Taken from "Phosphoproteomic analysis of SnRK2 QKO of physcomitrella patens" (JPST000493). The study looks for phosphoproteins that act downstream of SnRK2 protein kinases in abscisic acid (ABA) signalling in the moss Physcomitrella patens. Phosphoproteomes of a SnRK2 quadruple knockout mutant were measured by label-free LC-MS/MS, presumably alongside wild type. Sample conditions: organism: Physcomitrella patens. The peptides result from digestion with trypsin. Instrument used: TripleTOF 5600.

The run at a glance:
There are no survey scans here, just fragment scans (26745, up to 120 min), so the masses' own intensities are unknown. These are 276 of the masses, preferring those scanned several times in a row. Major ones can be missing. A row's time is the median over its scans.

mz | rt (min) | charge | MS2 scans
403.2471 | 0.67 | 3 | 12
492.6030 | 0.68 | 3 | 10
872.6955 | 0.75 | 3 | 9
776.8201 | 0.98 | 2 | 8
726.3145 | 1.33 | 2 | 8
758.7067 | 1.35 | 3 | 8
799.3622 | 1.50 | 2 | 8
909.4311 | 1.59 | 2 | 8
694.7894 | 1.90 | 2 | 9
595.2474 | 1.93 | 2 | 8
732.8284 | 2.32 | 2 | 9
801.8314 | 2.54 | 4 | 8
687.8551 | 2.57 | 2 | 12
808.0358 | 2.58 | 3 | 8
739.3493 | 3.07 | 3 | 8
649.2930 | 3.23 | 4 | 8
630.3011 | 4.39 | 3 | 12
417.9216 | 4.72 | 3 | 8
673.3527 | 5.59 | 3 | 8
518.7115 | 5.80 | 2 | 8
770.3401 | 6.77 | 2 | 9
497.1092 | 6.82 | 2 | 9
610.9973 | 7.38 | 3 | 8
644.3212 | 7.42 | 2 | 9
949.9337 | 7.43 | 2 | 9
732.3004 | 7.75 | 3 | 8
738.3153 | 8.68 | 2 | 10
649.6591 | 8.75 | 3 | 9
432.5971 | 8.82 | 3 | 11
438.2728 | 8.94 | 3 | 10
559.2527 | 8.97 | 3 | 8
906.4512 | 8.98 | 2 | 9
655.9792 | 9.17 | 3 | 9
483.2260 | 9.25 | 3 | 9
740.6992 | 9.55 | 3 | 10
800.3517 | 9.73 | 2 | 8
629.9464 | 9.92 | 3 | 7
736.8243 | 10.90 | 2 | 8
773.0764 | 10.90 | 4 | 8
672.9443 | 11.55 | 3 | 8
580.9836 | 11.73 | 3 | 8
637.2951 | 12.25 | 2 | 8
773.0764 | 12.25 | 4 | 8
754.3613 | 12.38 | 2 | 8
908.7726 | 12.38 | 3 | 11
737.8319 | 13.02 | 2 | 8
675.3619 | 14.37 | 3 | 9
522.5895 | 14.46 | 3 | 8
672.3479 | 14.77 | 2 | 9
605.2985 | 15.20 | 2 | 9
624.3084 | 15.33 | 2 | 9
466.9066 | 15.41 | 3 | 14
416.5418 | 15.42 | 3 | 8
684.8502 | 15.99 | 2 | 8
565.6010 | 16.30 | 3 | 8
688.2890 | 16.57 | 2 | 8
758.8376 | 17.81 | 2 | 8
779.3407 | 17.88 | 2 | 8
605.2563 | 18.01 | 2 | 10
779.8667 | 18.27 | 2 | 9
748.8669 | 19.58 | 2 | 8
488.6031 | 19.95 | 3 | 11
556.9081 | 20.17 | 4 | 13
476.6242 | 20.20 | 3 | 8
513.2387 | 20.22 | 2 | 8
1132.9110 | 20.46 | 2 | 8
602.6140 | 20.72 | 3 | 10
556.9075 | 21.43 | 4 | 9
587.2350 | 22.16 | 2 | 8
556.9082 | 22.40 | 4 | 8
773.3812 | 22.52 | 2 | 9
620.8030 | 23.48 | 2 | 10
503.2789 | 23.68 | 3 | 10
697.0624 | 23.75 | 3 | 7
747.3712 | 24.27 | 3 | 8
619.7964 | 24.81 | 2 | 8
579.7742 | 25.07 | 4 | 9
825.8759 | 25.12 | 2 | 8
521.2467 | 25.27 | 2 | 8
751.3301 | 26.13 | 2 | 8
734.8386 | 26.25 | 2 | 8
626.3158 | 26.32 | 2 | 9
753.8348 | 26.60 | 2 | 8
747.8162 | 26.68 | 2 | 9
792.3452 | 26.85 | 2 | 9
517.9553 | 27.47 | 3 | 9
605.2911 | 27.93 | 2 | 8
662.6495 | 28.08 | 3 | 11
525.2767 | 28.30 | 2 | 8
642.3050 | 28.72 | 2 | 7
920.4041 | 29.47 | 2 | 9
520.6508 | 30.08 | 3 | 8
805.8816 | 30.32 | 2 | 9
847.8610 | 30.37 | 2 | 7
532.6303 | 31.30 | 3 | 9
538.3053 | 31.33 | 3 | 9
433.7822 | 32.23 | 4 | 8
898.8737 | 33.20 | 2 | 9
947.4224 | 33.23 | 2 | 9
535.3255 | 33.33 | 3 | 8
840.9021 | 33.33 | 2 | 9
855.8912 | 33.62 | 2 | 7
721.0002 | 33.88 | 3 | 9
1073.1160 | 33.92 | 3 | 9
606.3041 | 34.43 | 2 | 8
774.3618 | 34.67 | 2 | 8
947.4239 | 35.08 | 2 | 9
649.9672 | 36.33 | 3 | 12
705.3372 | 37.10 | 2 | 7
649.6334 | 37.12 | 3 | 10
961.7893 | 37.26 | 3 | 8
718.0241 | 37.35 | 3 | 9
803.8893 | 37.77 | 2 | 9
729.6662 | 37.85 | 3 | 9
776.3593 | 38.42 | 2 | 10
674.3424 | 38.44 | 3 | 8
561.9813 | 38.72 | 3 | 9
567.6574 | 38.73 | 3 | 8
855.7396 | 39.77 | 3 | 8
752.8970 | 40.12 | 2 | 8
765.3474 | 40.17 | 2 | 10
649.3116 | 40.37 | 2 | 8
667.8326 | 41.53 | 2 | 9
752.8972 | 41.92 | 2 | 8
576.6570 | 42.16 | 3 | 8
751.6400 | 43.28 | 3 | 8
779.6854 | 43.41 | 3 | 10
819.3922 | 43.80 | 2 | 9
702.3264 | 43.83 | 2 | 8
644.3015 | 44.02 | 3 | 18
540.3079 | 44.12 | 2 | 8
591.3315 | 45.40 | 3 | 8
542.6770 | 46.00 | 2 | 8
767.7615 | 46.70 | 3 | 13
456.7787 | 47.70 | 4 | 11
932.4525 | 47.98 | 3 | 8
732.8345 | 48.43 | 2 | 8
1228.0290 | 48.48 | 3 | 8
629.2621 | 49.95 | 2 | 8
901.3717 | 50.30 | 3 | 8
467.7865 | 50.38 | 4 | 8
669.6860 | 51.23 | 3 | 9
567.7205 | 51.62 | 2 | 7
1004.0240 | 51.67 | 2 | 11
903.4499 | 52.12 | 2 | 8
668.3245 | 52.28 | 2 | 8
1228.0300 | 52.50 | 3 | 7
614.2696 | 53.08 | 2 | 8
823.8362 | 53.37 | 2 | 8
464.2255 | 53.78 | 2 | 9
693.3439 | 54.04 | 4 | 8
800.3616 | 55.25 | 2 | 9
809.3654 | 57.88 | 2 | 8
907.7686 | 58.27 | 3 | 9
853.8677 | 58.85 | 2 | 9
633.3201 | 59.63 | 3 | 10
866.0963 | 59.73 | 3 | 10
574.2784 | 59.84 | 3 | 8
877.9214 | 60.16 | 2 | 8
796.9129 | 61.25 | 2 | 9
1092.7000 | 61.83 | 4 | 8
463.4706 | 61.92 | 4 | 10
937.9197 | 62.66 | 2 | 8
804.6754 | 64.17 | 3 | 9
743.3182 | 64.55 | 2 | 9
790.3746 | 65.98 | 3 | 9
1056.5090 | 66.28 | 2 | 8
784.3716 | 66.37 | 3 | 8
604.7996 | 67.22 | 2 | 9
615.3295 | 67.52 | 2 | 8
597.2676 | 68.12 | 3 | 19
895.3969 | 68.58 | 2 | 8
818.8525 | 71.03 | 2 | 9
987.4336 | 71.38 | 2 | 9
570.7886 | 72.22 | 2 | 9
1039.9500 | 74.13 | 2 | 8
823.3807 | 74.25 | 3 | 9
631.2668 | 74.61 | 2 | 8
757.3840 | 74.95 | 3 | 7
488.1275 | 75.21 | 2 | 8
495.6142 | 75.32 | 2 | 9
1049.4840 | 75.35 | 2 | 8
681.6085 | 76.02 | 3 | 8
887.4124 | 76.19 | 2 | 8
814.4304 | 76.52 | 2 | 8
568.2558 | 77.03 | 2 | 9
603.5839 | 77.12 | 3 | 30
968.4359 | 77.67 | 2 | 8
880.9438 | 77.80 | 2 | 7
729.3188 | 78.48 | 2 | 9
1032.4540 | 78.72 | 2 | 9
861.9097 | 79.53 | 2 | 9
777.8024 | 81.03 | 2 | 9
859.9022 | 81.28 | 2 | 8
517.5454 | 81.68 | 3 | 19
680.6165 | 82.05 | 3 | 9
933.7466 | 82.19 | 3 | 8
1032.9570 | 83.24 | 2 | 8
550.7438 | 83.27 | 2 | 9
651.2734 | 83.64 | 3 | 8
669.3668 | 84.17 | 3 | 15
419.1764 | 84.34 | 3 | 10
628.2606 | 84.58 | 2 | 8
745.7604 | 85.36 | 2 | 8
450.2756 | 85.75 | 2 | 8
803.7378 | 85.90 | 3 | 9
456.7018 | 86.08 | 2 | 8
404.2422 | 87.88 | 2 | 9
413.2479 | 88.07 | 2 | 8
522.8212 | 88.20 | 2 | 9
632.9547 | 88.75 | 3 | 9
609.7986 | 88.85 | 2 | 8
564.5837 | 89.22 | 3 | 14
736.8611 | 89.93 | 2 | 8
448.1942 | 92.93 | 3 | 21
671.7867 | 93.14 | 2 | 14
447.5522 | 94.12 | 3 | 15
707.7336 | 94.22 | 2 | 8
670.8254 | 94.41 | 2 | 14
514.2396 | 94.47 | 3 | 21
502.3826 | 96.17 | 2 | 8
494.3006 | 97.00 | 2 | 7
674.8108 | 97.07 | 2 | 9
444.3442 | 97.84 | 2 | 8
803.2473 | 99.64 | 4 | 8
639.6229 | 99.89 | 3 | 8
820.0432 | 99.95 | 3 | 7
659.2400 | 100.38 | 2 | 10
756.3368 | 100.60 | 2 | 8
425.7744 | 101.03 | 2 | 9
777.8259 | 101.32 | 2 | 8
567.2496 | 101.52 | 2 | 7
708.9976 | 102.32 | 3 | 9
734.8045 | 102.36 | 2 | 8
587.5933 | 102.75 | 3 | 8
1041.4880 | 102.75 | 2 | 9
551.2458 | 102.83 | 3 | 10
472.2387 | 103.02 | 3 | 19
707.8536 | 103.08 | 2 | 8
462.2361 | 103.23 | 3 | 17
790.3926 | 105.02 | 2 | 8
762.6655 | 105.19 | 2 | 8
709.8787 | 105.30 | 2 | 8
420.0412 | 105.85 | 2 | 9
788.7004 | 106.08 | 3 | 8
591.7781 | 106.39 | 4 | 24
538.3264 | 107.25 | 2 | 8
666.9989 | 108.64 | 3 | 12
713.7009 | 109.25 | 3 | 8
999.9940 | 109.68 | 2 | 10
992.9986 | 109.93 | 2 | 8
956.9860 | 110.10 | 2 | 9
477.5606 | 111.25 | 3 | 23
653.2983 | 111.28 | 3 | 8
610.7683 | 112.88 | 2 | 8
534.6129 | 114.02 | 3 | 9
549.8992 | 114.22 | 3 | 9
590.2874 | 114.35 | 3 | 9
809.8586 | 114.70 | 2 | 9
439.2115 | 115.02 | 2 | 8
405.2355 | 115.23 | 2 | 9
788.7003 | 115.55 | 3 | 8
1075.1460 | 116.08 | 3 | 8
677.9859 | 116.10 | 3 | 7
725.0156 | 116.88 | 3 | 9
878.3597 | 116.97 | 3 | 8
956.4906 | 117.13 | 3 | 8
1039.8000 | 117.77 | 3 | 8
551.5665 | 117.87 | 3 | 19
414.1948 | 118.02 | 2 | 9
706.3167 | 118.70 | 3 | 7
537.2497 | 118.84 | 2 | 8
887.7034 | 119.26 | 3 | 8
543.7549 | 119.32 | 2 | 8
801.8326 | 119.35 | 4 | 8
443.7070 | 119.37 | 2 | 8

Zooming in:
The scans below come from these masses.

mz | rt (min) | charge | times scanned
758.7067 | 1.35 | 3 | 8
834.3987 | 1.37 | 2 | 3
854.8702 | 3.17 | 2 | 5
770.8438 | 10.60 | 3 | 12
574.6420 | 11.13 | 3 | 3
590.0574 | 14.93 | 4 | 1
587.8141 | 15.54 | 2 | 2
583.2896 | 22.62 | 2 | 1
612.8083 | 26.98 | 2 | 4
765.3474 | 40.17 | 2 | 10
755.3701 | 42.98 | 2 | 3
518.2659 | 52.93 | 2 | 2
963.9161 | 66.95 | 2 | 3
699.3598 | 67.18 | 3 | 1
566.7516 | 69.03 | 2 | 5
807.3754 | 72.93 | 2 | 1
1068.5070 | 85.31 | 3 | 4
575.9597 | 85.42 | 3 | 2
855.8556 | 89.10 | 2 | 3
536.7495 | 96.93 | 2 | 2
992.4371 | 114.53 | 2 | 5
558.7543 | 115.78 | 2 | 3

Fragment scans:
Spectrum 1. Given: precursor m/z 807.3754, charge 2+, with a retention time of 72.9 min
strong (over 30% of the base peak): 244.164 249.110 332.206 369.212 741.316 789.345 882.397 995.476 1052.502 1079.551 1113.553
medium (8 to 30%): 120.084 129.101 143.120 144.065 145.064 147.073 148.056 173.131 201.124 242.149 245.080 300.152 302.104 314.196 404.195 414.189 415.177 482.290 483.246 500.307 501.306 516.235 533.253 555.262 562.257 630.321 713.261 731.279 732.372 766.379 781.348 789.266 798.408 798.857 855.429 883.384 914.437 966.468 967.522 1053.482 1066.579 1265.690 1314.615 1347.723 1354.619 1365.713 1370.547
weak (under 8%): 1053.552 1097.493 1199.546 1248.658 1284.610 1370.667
What each peak is:
882.397: y7
1052.502: y9
244.164: y2
995.476: y8
781.348: y6
1314.615: y11
415.177: b4
798.857: parent-NH3++
300.152: b3
129.101: y1-H2O
143.120: a2
Top hit: LGEDFGITC[Carbamidomethyl]TFEPK
ID confidence: firm

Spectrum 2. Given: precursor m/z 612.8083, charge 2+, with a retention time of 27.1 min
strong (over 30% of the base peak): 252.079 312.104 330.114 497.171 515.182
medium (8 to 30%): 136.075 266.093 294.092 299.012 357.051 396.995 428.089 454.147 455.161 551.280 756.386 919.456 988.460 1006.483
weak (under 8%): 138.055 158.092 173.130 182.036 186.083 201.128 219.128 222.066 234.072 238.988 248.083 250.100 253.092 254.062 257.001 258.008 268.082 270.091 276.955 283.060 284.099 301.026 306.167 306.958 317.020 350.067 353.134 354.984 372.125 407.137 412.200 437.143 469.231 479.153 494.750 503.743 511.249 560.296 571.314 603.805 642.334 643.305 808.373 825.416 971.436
What each peak is:
1006.483: b9
988.460: b9-H2O
136.075: immonium Y
919.456: b8
756.386: b7
551.280: b10-H2O++
643.305: b6
560.296: b10++
469.231: y4
158.092: a2
503.743: b9++
603.805: parent-H2O++
306.167: y3
511.249: b5-NH3
Top hit: NADKVDIYSLS
ID confidence: firm

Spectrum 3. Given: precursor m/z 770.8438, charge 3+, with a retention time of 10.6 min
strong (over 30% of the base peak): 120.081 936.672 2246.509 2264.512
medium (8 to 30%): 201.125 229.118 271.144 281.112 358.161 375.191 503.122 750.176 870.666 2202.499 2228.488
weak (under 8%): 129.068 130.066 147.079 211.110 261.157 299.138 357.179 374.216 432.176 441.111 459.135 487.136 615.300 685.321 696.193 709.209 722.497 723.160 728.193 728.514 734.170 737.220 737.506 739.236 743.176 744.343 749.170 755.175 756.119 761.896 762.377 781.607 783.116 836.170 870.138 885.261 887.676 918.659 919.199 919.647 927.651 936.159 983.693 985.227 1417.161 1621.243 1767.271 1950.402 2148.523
What each peak is: nothing assigned
Top hit: none found

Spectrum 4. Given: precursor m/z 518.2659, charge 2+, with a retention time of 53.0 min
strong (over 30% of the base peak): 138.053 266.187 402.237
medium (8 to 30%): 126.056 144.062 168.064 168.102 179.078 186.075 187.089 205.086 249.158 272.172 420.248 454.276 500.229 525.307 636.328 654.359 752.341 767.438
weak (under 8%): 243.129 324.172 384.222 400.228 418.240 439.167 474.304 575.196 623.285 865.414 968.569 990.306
What each peak is:
266.187: b3-H2O
654.359: y6-H3PO4
525.307: y5-H3PO4
454.276: y4-H3PO4
272.172: y2
752.341: y6
767.438: y7-H3PO4
623.285: y5
439.167: y3
384.222: y7-H3PO4++
865.414: y7
Top hit: GILEALS[Phospho]PR
ID confidence: firm

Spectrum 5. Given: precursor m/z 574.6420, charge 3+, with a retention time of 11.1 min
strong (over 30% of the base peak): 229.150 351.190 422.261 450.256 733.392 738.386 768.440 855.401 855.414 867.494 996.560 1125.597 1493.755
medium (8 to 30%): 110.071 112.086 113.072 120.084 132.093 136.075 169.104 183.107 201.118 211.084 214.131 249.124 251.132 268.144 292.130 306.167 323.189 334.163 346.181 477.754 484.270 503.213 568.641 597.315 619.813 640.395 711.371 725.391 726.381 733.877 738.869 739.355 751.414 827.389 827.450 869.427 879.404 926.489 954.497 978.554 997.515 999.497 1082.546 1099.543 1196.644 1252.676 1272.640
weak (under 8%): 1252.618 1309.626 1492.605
What each peak is:
351.190: b3
1493.755: b13
422.261: a4
768.440: y7
450.256: b4
738.386: b13-H2O++
1125.597: y10
996.560: y9
855.414: b7
867.494: y8
323.189: a3
484.270: y5
597.315: b5
334.163: b3-NH3
726.381: b6
738.869: b13-NH3++
110.071: immonium H
214.131: b2
568.641: parent-H2O+++
619.813: b10++
954.497: b8
751.414: y7-NH3
1082.546: b9
926.489: a8
978.554: y9-H2O
1272.640: y11
Top hit: RGHVFEEVQRPGTPL
ID confidence: firm

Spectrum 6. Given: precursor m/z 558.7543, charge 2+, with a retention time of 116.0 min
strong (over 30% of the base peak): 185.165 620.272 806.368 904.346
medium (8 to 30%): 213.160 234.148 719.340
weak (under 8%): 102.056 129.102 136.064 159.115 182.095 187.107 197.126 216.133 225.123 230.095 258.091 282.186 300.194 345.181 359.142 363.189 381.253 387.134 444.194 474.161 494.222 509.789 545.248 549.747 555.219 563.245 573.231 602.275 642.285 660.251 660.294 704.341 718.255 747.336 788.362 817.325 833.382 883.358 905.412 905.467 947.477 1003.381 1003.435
What each peak is:
806.368: y8-H3PO4
904.346: y8
620.272: y6-H3PO4
185.165: a2
213.160: b2
719.340: y7-H3PO4
234.148: y2
718.255: y6
345.181: y3-H2O
817.325: y7
282.186: b3-H2O
494.222: y4
363.189: y3
381.253: b4-H2O
300.194: b3
1003.435: y9
129.102: y1-H2O
216.133: y2-H2O
549.747: parent-H2O++
563.245: y5-H3PO4
102.056: immonium E
883.358: b8
Top hit: LVSVGS[Phospho]MESK
ID confidence: firm

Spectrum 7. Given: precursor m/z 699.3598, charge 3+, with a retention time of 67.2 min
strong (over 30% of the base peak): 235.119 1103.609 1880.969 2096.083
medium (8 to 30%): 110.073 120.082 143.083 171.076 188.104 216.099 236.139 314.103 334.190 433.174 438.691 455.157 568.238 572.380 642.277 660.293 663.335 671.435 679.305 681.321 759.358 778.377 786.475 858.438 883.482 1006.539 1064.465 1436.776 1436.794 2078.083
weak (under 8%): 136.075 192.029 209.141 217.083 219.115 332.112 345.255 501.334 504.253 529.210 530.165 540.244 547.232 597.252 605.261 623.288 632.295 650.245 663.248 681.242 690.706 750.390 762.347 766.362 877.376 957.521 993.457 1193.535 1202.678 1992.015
What each peak is:
1103.609: y11
235.119: int PH
1880.969: y18
216.099: b2
433.174: int PGYD
883.482: y17++
642.277: b6-H2O
572.380: y6
188.104: a2
1436.794: y14
110.073: immonium H
660.293: b6
334.190: int PHV
314.103: b3-NH3
671.435: y7
786.475: y8
1006.539: y10
438.691: b8-H2O++
1202.678: y12
501.334: y5
530.165: b5-NH3
136.075: immonium Y
217.083: int TD
332.112: int DSE
345.255: y3
877.376: b8-NH3
993.457: b9
Top hit: NTDSELPHVPGYDVAGVVVK
ID confidence: firm

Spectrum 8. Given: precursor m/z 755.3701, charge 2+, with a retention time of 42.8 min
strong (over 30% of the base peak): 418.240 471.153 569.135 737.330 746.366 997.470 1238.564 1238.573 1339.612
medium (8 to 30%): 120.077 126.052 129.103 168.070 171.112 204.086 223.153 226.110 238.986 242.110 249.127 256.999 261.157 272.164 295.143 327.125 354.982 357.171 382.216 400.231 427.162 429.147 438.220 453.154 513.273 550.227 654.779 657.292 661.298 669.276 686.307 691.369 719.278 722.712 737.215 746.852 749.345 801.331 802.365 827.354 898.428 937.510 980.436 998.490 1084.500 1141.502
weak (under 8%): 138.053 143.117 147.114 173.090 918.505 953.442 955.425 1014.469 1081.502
What each peak is:
1238.573: y11
997.470: y8
1339.612: y12
746.366: parent-H2O++
272.164: b3
686.307: y5
171.112: b2
801.331: y6
1141.502: y10
746.852: parent-NH3++
1084.500: y9
669.276: y5-NH3
661.298: y12-H2O++
691.369: b8-H2O
129.103: y1-H2O
261.157: y2
513.273: b6
980.436: y8-NH3
143.117: a2
147.114: y1
Top hit: GITPGSPVDFYDNK
ID confidence: good

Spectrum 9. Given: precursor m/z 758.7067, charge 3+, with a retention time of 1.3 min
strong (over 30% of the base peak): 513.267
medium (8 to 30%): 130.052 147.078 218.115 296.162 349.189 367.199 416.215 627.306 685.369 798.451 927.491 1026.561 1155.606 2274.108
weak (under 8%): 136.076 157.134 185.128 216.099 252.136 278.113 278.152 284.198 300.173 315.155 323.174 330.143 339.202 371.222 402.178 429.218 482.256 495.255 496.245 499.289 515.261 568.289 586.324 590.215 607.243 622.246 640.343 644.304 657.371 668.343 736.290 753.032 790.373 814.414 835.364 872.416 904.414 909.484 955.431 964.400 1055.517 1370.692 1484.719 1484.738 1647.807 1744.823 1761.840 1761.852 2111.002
What each peak is:
513.267: y5
627.306: y6
927.491: b8
147.078: y1
1026.561: b9
798.451: b7
416.215: y4
296.162: int PPT
685.369: b6
367.199: int PPTA
2274.108: parent
1155.606: b10
218.115: y2
130.052: y1-NH3
495.255: y5-H2O
185.128: b2
278.152: int PPT-H2O
499.289: b5
284.198: b3
1761.840: b15
1647.807: b14
496.245: y5-NH3
157.134: a2
402.178: int SQW
904.414: y8
790.373: y7
1484.738: b13
216.099: int SQ
2111.002: b19-NH3
753.032: parent-NH3+++
909.484: b8-H2O
657.371: a6
330.143: int SQN
136.076: immonium Y
278.113: int NY
1744.823: b15-NH3
668.343: b6-NH3
515.261: int SQWL
1370.692: b12
300.173: int WL
482.256: b5-NH3
Top hit: ALVSQWLEVESQNYNPPTAQ
ID confidence: firm

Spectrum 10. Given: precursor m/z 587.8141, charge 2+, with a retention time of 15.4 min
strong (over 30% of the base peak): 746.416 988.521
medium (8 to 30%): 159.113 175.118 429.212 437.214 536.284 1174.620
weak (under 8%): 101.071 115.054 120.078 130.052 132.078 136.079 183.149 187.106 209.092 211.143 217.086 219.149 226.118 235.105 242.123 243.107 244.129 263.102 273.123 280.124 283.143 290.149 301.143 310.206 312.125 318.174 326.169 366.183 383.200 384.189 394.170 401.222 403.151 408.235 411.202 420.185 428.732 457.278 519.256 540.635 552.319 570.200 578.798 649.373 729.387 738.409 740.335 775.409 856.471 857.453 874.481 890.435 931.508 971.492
What each peak is:
746.416: y6
988.521: y9
159.113: a2
1174.620: parent
536.284: y4
437.214: y3
175.118: y1
429.212: b5
211.143: int PI
187.106: b2
243.107: int GGQ
874.481: y7
183.149: int PI-CO
971.492: y9-NH3
931.508: y8
273.123: y2-NH3
649.373: y5
420.185: y3-NH3
101.071: immonium Q
290.149: y2
857.453: y7-NH3
729.387: y6-NH3
120.078: immonium F
244.129: b3
283.143: b4-H2O
411.202: b5-H2O
428.732: y7-H2O++
519.256: y4-NH3
578.798: parent-H2O++
263.102: int FD
226.118: b3-H2O
457.278: int PIVF
738.409: b8
856.471: y7-H2O
Top hit: SVGGQPIVFDR
ID confidence: firm

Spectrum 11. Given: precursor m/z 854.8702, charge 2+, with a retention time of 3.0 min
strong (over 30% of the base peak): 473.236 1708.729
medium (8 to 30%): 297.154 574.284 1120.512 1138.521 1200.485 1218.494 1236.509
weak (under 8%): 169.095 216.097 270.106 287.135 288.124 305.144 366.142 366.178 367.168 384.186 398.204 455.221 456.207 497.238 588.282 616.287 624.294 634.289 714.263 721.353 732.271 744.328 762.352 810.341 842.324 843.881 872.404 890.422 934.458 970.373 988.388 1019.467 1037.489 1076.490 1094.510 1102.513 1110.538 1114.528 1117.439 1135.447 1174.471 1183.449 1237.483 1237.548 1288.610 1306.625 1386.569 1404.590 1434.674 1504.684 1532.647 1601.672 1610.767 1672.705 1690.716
What each peak is:
1708.729: parent
473.236: y5
1218.494: b10-H2O
1236.509: b10
297.154: int PAQ
1138.521: b10-H3PO4
574.284: y6
287.135: y3-H2O
1135.447: b9
1117.439: b9-H2O
1532.647: b13
305.144: y3
384.186: int PAQS
456.207: y5-NH3
1386.569: b12-H2O
890.422: b8-H3PO4
762.352: b7-H3PO4
988.388: b8
970.373: b8-H2O
634.289: b6-H3PO4
1404.590: b12
288.124: y3-NH3
810.341: b14++
1601.672: b14-H2O
1037.489: b9-H3PO4
714.263: b6-H2O
455.221: y5-H2O
1434.674: b13-H3PO4
842.324: b7-H2O
732.271: b6
721.353: y7
1114.528: y10
1306.625: b12-H3PO4
216.097: int QS
398.204: int TPAQ
497.238: b5-H3PO4
1504.684: y13-H2O
Top hit: EGS[Phospho]QLHQQFTPAQSA
ID confidence: firm

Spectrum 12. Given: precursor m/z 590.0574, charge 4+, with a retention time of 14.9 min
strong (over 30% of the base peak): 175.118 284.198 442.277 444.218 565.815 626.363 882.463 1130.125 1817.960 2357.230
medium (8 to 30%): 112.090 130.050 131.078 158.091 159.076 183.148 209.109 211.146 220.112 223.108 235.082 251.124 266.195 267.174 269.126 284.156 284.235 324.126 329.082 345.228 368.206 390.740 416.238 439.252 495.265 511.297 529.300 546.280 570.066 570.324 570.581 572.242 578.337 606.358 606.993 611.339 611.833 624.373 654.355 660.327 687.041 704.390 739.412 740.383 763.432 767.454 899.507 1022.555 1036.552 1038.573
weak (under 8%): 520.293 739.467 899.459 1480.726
What each peak is:
442.277: y4
1817.960: b17-H3PO4
882.463: b8
175.118: y1
626.363: a6
444.218: b4
159.076: b2
624.373: y6-H3PO4
654.355: b6
740.383: b14++
611.339: y12-H3PO4++
1038.573: b9
345.228: y3
511.297: y5-H3PO4
439.252: int PILD
390.740: y7-H3PO4++
767.454: b7
660.327: y12++
158.091: y1-NH3
Top hit: SAERPILDRPTGADRLS[Phospho]PGLR
ID confidence: firm

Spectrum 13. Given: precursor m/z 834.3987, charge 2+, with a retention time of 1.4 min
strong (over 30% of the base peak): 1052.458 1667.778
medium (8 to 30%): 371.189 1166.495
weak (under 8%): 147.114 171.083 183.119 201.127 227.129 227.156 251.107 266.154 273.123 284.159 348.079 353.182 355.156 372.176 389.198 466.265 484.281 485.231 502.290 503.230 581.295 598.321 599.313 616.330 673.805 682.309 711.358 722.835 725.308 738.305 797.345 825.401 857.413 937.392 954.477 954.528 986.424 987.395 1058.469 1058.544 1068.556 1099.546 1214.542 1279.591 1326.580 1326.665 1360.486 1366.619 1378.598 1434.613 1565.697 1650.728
What each peak is:
1667.778: parent
1052.458: y9
1166.495: y10
371.189: b4-H2O
616.330: b6
954.477: y9-H3PO4
598.321: b6-H2O
937.392: y8-H2O
502.290: b5
484.281: b5-H2O
1279.591: y11
284.159: b3-H2O
389.198: b4
599.313: b6-NH3
825.401: parent-H2O++
1366.619: y12
147.114: y1
1326.665: b13-H3PO4
Top hit: ISTSINPETSVQS[Phospho]PK
ID confidence: fair
Other contenders: ISTSINPETS[Phospho]VQSPK - speculative
The fragments leave the site open.

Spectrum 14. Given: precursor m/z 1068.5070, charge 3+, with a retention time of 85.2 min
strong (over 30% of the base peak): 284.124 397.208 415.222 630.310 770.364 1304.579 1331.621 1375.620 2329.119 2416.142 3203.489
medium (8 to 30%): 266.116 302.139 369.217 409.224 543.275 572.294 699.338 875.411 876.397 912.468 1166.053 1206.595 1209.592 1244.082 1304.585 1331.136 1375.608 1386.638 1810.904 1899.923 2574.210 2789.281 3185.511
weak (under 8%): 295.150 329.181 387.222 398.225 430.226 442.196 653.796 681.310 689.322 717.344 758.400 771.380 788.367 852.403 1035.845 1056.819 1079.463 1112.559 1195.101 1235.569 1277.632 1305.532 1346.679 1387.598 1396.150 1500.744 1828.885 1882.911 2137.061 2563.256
What each peak is:
3203.489: parent
397.208: b4-H2O
2416.142: y22
1304.579: y11
1375.620: y12
415.222: b4
770.364: b8-H2O
284.124: b3-H2O
630.310: b6
2329.119: y21
1331.136: y25++
912.468: y8
875.411: b9
1244.082: y23++
2574.210: y24
1386.638: y26-NH3++
572.294: y4
409.224: y3
543.275: b5
1206.595: y11-H3PO4
1810.904: b18-H2O
2789.281: y26
1899.923: b19
302.139: b3
699.338: b7-H2O
717.344: b7
1828.885: b18
1079.463: y9
329.181: int SLQ
788.367: b8
2563.256: y25-H3PO4
1277.632: y12-H3PO4
442.196: int PESQ
1035.845: parent-H3PO4+++
387.222: a4
1882.911: b19-NH3
852.403: y15++
1235.569: y23-NH3++
1500.744: b15
1195.101: y23-H3PO4++
758.400: y6
295.150: y2-NH3
Top hit: [Acetyl]-ATSLQSSASPESQALNTIAPQS[Phospho]PGSVYPHR
ID confidence: firm

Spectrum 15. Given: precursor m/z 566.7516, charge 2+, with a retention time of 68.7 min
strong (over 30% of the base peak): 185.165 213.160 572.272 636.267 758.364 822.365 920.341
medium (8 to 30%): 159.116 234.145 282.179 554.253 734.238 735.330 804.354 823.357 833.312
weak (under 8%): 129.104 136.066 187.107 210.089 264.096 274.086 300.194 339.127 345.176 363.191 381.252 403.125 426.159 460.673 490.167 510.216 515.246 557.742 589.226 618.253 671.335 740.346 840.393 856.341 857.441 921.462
Relative to scan 6, this peptide measures about 15.99 Da heavier. Shared peaks include that scan's b2, b3, y2 and y3. Moved by the same mass: scan 6's y4 to 510.216, y6 to 734.238, y7 to 833.312, y8 to 920.341.
What each peak is:
920.341: y8
822.365: y8-H3PO4
636.267: y6-H3PO4
185.165: a2
213.160: b2
734.238: y6
833.312: y7
735.330: y7-H3PO4
234.145: y2
282.179: b3-H2O
856.341: y8-CH4SO
381.252: b4-H2O
510.216: y4
300.194: b3
460.673: y8++
557.742: parent-H2O++
129.104: y1-H2O
187.107: int VS
345.176: y3-H2O
363.191: y3
Top hit: LVSVGS[Phospho]M[Oxidation]ESK
ID confidence: good

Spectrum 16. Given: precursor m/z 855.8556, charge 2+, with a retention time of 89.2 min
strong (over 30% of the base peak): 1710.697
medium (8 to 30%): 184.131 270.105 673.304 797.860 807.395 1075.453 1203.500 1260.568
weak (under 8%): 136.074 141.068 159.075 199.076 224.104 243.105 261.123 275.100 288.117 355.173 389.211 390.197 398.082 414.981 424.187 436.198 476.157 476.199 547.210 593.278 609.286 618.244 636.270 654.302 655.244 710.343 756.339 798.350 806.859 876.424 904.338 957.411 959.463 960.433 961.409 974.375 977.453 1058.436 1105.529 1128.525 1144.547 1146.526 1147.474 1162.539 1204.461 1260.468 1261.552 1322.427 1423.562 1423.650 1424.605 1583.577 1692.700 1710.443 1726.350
What each peak is:
1710.697: parent
807.395: y7
1075.453: y9
1203.500: y11
270.105: b3-H2O
977.453: y9-H3PO4
389.211: y3
288.117: b3
547.210: b6-H2O
974.375: y8
1105.529: y11-H3PO4
710.343: y6
1162.539: y12-H3PO4
609.286: y5
618.244: b7-H2O
636.270: b7
806.859: parent-H3PO4++
136.074: immonium Y
141.068: b2-H2O
159.075: b2
876.424: y8-H3PO4
1058.436: y9-NH3
1423.562: y13
Top hit: ASEYGGATS[Phospho]PTGYNQK
ID confidence: good
Other contenders: ASEYGGAT[Phospho]SPTGYNQK - speculative
The fragments leave the site open.

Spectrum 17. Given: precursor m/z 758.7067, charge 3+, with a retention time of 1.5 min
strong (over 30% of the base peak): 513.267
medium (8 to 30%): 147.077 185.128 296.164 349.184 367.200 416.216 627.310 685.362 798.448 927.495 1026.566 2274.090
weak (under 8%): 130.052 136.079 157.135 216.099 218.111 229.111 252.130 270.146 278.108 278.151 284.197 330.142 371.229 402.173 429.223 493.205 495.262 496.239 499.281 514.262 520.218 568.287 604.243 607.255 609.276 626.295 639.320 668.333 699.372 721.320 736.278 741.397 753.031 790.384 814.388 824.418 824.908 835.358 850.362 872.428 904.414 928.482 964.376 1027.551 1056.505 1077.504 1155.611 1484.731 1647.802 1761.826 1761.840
The same precursor as scan 9 and at about the same time. The peaks in common include scan 9's b15, y1, y2, y4, y5, y6, y7 and y8.
What each peak is:
513.267: y5
798.448: b7
1026.566: b9
627.310: y6
147.077: y1
927.495: b8
367.200: int PPTA
685.362: b6
416.216: y4
185.128: b2
218.111: y2
1155.611: b10
284.197: b3
130.052: y1-NH3
495.262: y5-H2O
216.099: int SQ
371.229: b4
136.079: immonium Y
157.135: a2
753.031: parent-NH3+++
499.281: b5
1761.840: b15
668.333: b6-NH3
1484.731: b13
904.414: y8
270.146: int PTA
330.142: int SQN
1647.802: b14
790.384: y7
493.205: int SQNY
496.239: y5-NH3
520.218: int QNYN
Top hit: ALVSQWLEVESQNYNPPTAQ
ID confidence: firm

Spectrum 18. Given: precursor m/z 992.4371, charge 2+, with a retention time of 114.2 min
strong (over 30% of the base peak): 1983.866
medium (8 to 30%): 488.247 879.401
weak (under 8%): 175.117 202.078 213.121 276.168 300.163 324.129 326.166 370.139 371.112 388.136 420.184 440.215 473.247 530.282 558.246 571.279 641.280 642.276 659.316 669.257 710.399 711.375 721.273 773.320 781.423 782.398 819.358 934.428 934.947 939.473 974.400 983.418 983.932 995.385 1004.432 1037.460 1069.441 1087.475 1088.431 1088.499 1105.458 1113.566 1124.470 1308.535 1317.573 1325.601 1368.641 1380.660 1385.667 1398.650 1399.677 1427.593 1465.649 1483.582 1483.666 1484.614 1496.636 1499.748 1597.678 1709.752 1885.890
What each peak is:
1983.866: parent
879.401: y7
488.247: y4
983.932: parent-NH3++
1105.458: b12
983.418: parent-H2O++
781.423: y7-H3PO4
1037.460: y9
276.168: y2
1483.666: y14
669.257: y5
1087.475: b12-H2O
571.279: y5-H3PO4
1398.650: b15-H3PO4
1088.431: b12-NH3
1004.432: b11
1465.649: y14-H2O
1385.667: y14-H3PO4
642.276: b7-NH3
939.473: y9-H3PO4
1113.566: y11-H3PO4
1308.535: y12-NH3
1496.636: b15
558.246: b6
175.117: y1
370.139: b4-H2O
641.280: b7-H2O
Top hit: NSGELGTNSSGTPLT[Phospho]PDTR
ID confidence: firm

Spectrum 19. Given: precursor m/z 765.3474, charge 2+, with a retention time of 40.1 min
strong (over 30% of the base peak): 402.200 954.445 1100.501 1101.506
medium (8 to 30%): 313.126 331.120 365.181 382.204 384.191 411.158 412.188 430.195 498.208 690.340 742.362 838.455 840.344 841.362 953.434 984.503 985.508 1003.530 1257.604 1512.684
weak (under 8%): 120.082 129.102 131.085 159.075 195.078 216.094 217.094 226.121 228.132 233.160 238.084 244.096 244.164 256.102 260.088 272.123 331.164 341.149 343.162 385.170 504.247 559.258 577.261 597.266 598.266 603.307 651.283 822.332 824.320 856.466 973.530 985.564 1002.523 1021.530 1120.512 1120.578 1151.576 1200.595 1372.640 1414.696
What each peak is:
1101.506: b11-H2O
1100.501: y9
840.344: y7
953.434: y8
430.195: b5
331.120: b4
742.362: y7-H3PO4
411.158: y3
412.188: b5-H2O
690.340: b7
260.088: int SDG
559.258: b6-H2O
120.082: immonium F
577.261: b6
597.266: y5
1002.523: y9-H3PO4
343.162: int NEV
228.132: int LN
244.164: y2
159.075: b2
272.123: int DGV
129.102: y1-H2O
822.332: y7-H2O
Top hit: ASDGVFLNEVSS[Phospho]PK
ID confidence: good

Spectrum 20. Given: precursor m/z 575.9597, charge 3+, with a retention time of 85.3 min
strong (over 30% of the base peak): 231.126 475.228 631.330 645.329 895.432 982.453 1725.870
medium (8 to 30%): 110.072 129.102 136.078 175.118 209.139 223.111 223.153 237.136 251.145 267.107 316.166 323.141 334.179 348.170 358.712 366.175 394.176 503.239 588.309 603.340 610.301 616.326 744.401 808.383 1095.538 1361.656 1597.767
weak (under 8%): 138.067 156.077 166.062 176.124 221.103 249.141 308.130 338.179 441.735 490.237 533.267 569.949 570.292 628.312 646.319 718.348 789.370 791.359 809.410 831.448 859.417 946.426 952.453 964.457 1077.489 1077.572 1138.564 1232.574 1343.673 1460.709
What each peak is:
1725.870: parent
982.453: y9
645.329: y6
475.228: y4
895.432: y8
631.330: b5
1597.767: y14
808.383: y7
588.309: y5
110.072: immonium H
366.175: int HVE
1095.538: y10
209.139: int HV-CO
237.136: int HV
267.107: int EH
136.078: immonium Y
175.118: y1
1361.656: y12
316.166: b5++
744.401: b6
569.949: parent-H2O+++
628.312: y6-NH3
570.292: parent-NH3+++
1460.709: y13
338.179: int HIS
646.319: b12-NH3++
791.359: y7-NH3
964.457: y9-H2O
831.448: b7
1138.564: b10
Top hit: KHVEHISSYGLGNER
ID confidence: firm

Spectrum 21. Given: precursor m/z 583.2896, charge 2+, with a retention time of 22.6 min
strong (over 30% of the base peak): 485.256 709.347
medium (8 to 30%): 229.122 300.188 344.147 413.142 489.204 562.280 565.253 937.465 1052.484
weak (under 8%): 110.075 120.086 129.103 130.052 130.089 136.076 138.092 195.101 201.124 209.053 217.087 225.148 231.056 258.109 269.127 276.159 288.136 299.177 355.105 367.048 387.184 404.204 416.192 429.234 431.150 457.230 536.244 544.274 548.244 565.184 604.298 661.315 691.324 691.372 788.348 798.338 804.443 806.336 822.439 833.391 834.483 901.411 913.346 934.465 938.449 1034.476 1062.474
What each peak is:
709.347: y6
344.147: b3
562.280: y5
937.465: y8
229.122: b2
1052.484: y9
822.439: y7
429.234: a4
387.184: y3-NH3
201.124: a2
604.298: b5
457.230: b4
276.159: y2
129.103: y1-H2O
544.274: y5-H2O
130.089: y1-NH3
661.315: b6
1034.476: y9-H2O
Top hit: LDDIFGTQEK
ID confidence: firm

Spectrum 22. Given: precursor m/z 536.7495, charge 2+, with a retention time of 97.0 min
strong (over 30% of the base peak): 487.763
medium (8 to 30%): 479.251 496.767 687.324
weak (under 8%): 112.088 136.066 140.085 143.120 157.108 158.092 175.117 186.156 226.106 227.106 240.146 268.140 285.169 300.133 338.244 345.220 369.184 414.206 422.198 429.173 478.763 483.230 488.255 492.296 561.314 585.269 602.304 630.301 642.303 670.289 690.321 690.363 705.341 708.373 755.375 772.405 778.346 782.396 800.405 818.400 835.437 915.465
What each peak is:
487.763: parent-H3PO4++
687.324: b6-H3PO4
800.405: b7-H3PO4
175.117: y1
483.230: b4-H3PO4
414.206: b3
492.296: y4
157.108: y1-H2O
818.400: y7-H3PO4
690.363: y6-H3PO4
285.169: b2
561.314: y5-H3PO4
268.140: b2-NH3
630.301: b5-H3PO4
158.092: y1-NH3
345.220: y3
Top hit: RQES[Phospho]FGLR
ID confidence: firm

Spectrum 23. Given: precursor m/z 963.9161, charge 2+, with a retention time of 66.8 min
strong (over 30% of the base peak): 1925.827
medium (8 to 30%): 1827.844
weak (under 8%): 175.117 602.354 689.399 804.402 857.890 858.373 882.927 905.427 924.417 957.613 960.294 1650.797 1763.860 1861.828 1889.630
What each peak is: nothing assigned
Top hit: unidentified

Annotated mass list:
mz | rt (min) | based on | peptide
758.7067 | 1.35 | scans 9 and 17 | ALVSQWLEVESQNYNPPTAQ
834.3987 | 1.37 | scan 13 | ISTSINPETSVQS[Phospho]PK (site uncertain)
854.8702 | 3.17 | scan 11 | EGS[Phospho]QLHQQFTPAQSA
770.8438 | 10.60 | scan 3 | no label
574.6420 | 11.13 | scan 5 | RGHVFEEVQRPGTPL
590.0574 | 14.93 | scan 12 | SAERPILDRPTGADRLS[Phospho]PGLR
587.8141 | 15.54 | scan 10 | SVGGQPIVFDR
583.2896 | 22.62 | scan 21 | LDDIFGTQEK
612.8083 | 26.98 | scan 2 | NADKVDIYSLS
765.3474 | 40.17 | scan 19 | ASDGVFLNEVSS[Phospho]PK
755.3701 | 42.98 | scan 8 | GITPGSPVDFYDNK
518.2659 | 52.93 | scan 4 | GILEALS[Phospho]PR
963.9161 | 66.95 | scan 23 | no label
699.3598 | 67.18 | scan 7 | NTDSELPHVPGYDVAGVVVK
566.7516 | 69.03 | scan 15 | LVSVGS[Phospho]M[Oxidation]ESK
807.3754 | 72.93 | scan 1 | LGEDFGITC[Carbamidomethyl]TFEPK
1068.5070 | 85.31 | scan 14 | [Acetyl]-ATSLQSSASPESQALNTIAPQS[Phospho]PGSVYPHR
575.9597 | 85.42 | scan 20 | KHVEHISSYGLGNER
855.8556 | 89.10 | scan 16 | ASEYGGATS[Phospho]PTGYNQK (site uncertain)
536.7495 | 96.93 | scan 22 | RQES[Phospho]FGLR
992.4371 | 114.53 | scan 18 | NSGELGTNSSGTPLT[Phospho]PDTR
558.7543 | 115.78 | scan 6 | LVSVGS[Phospho]MESK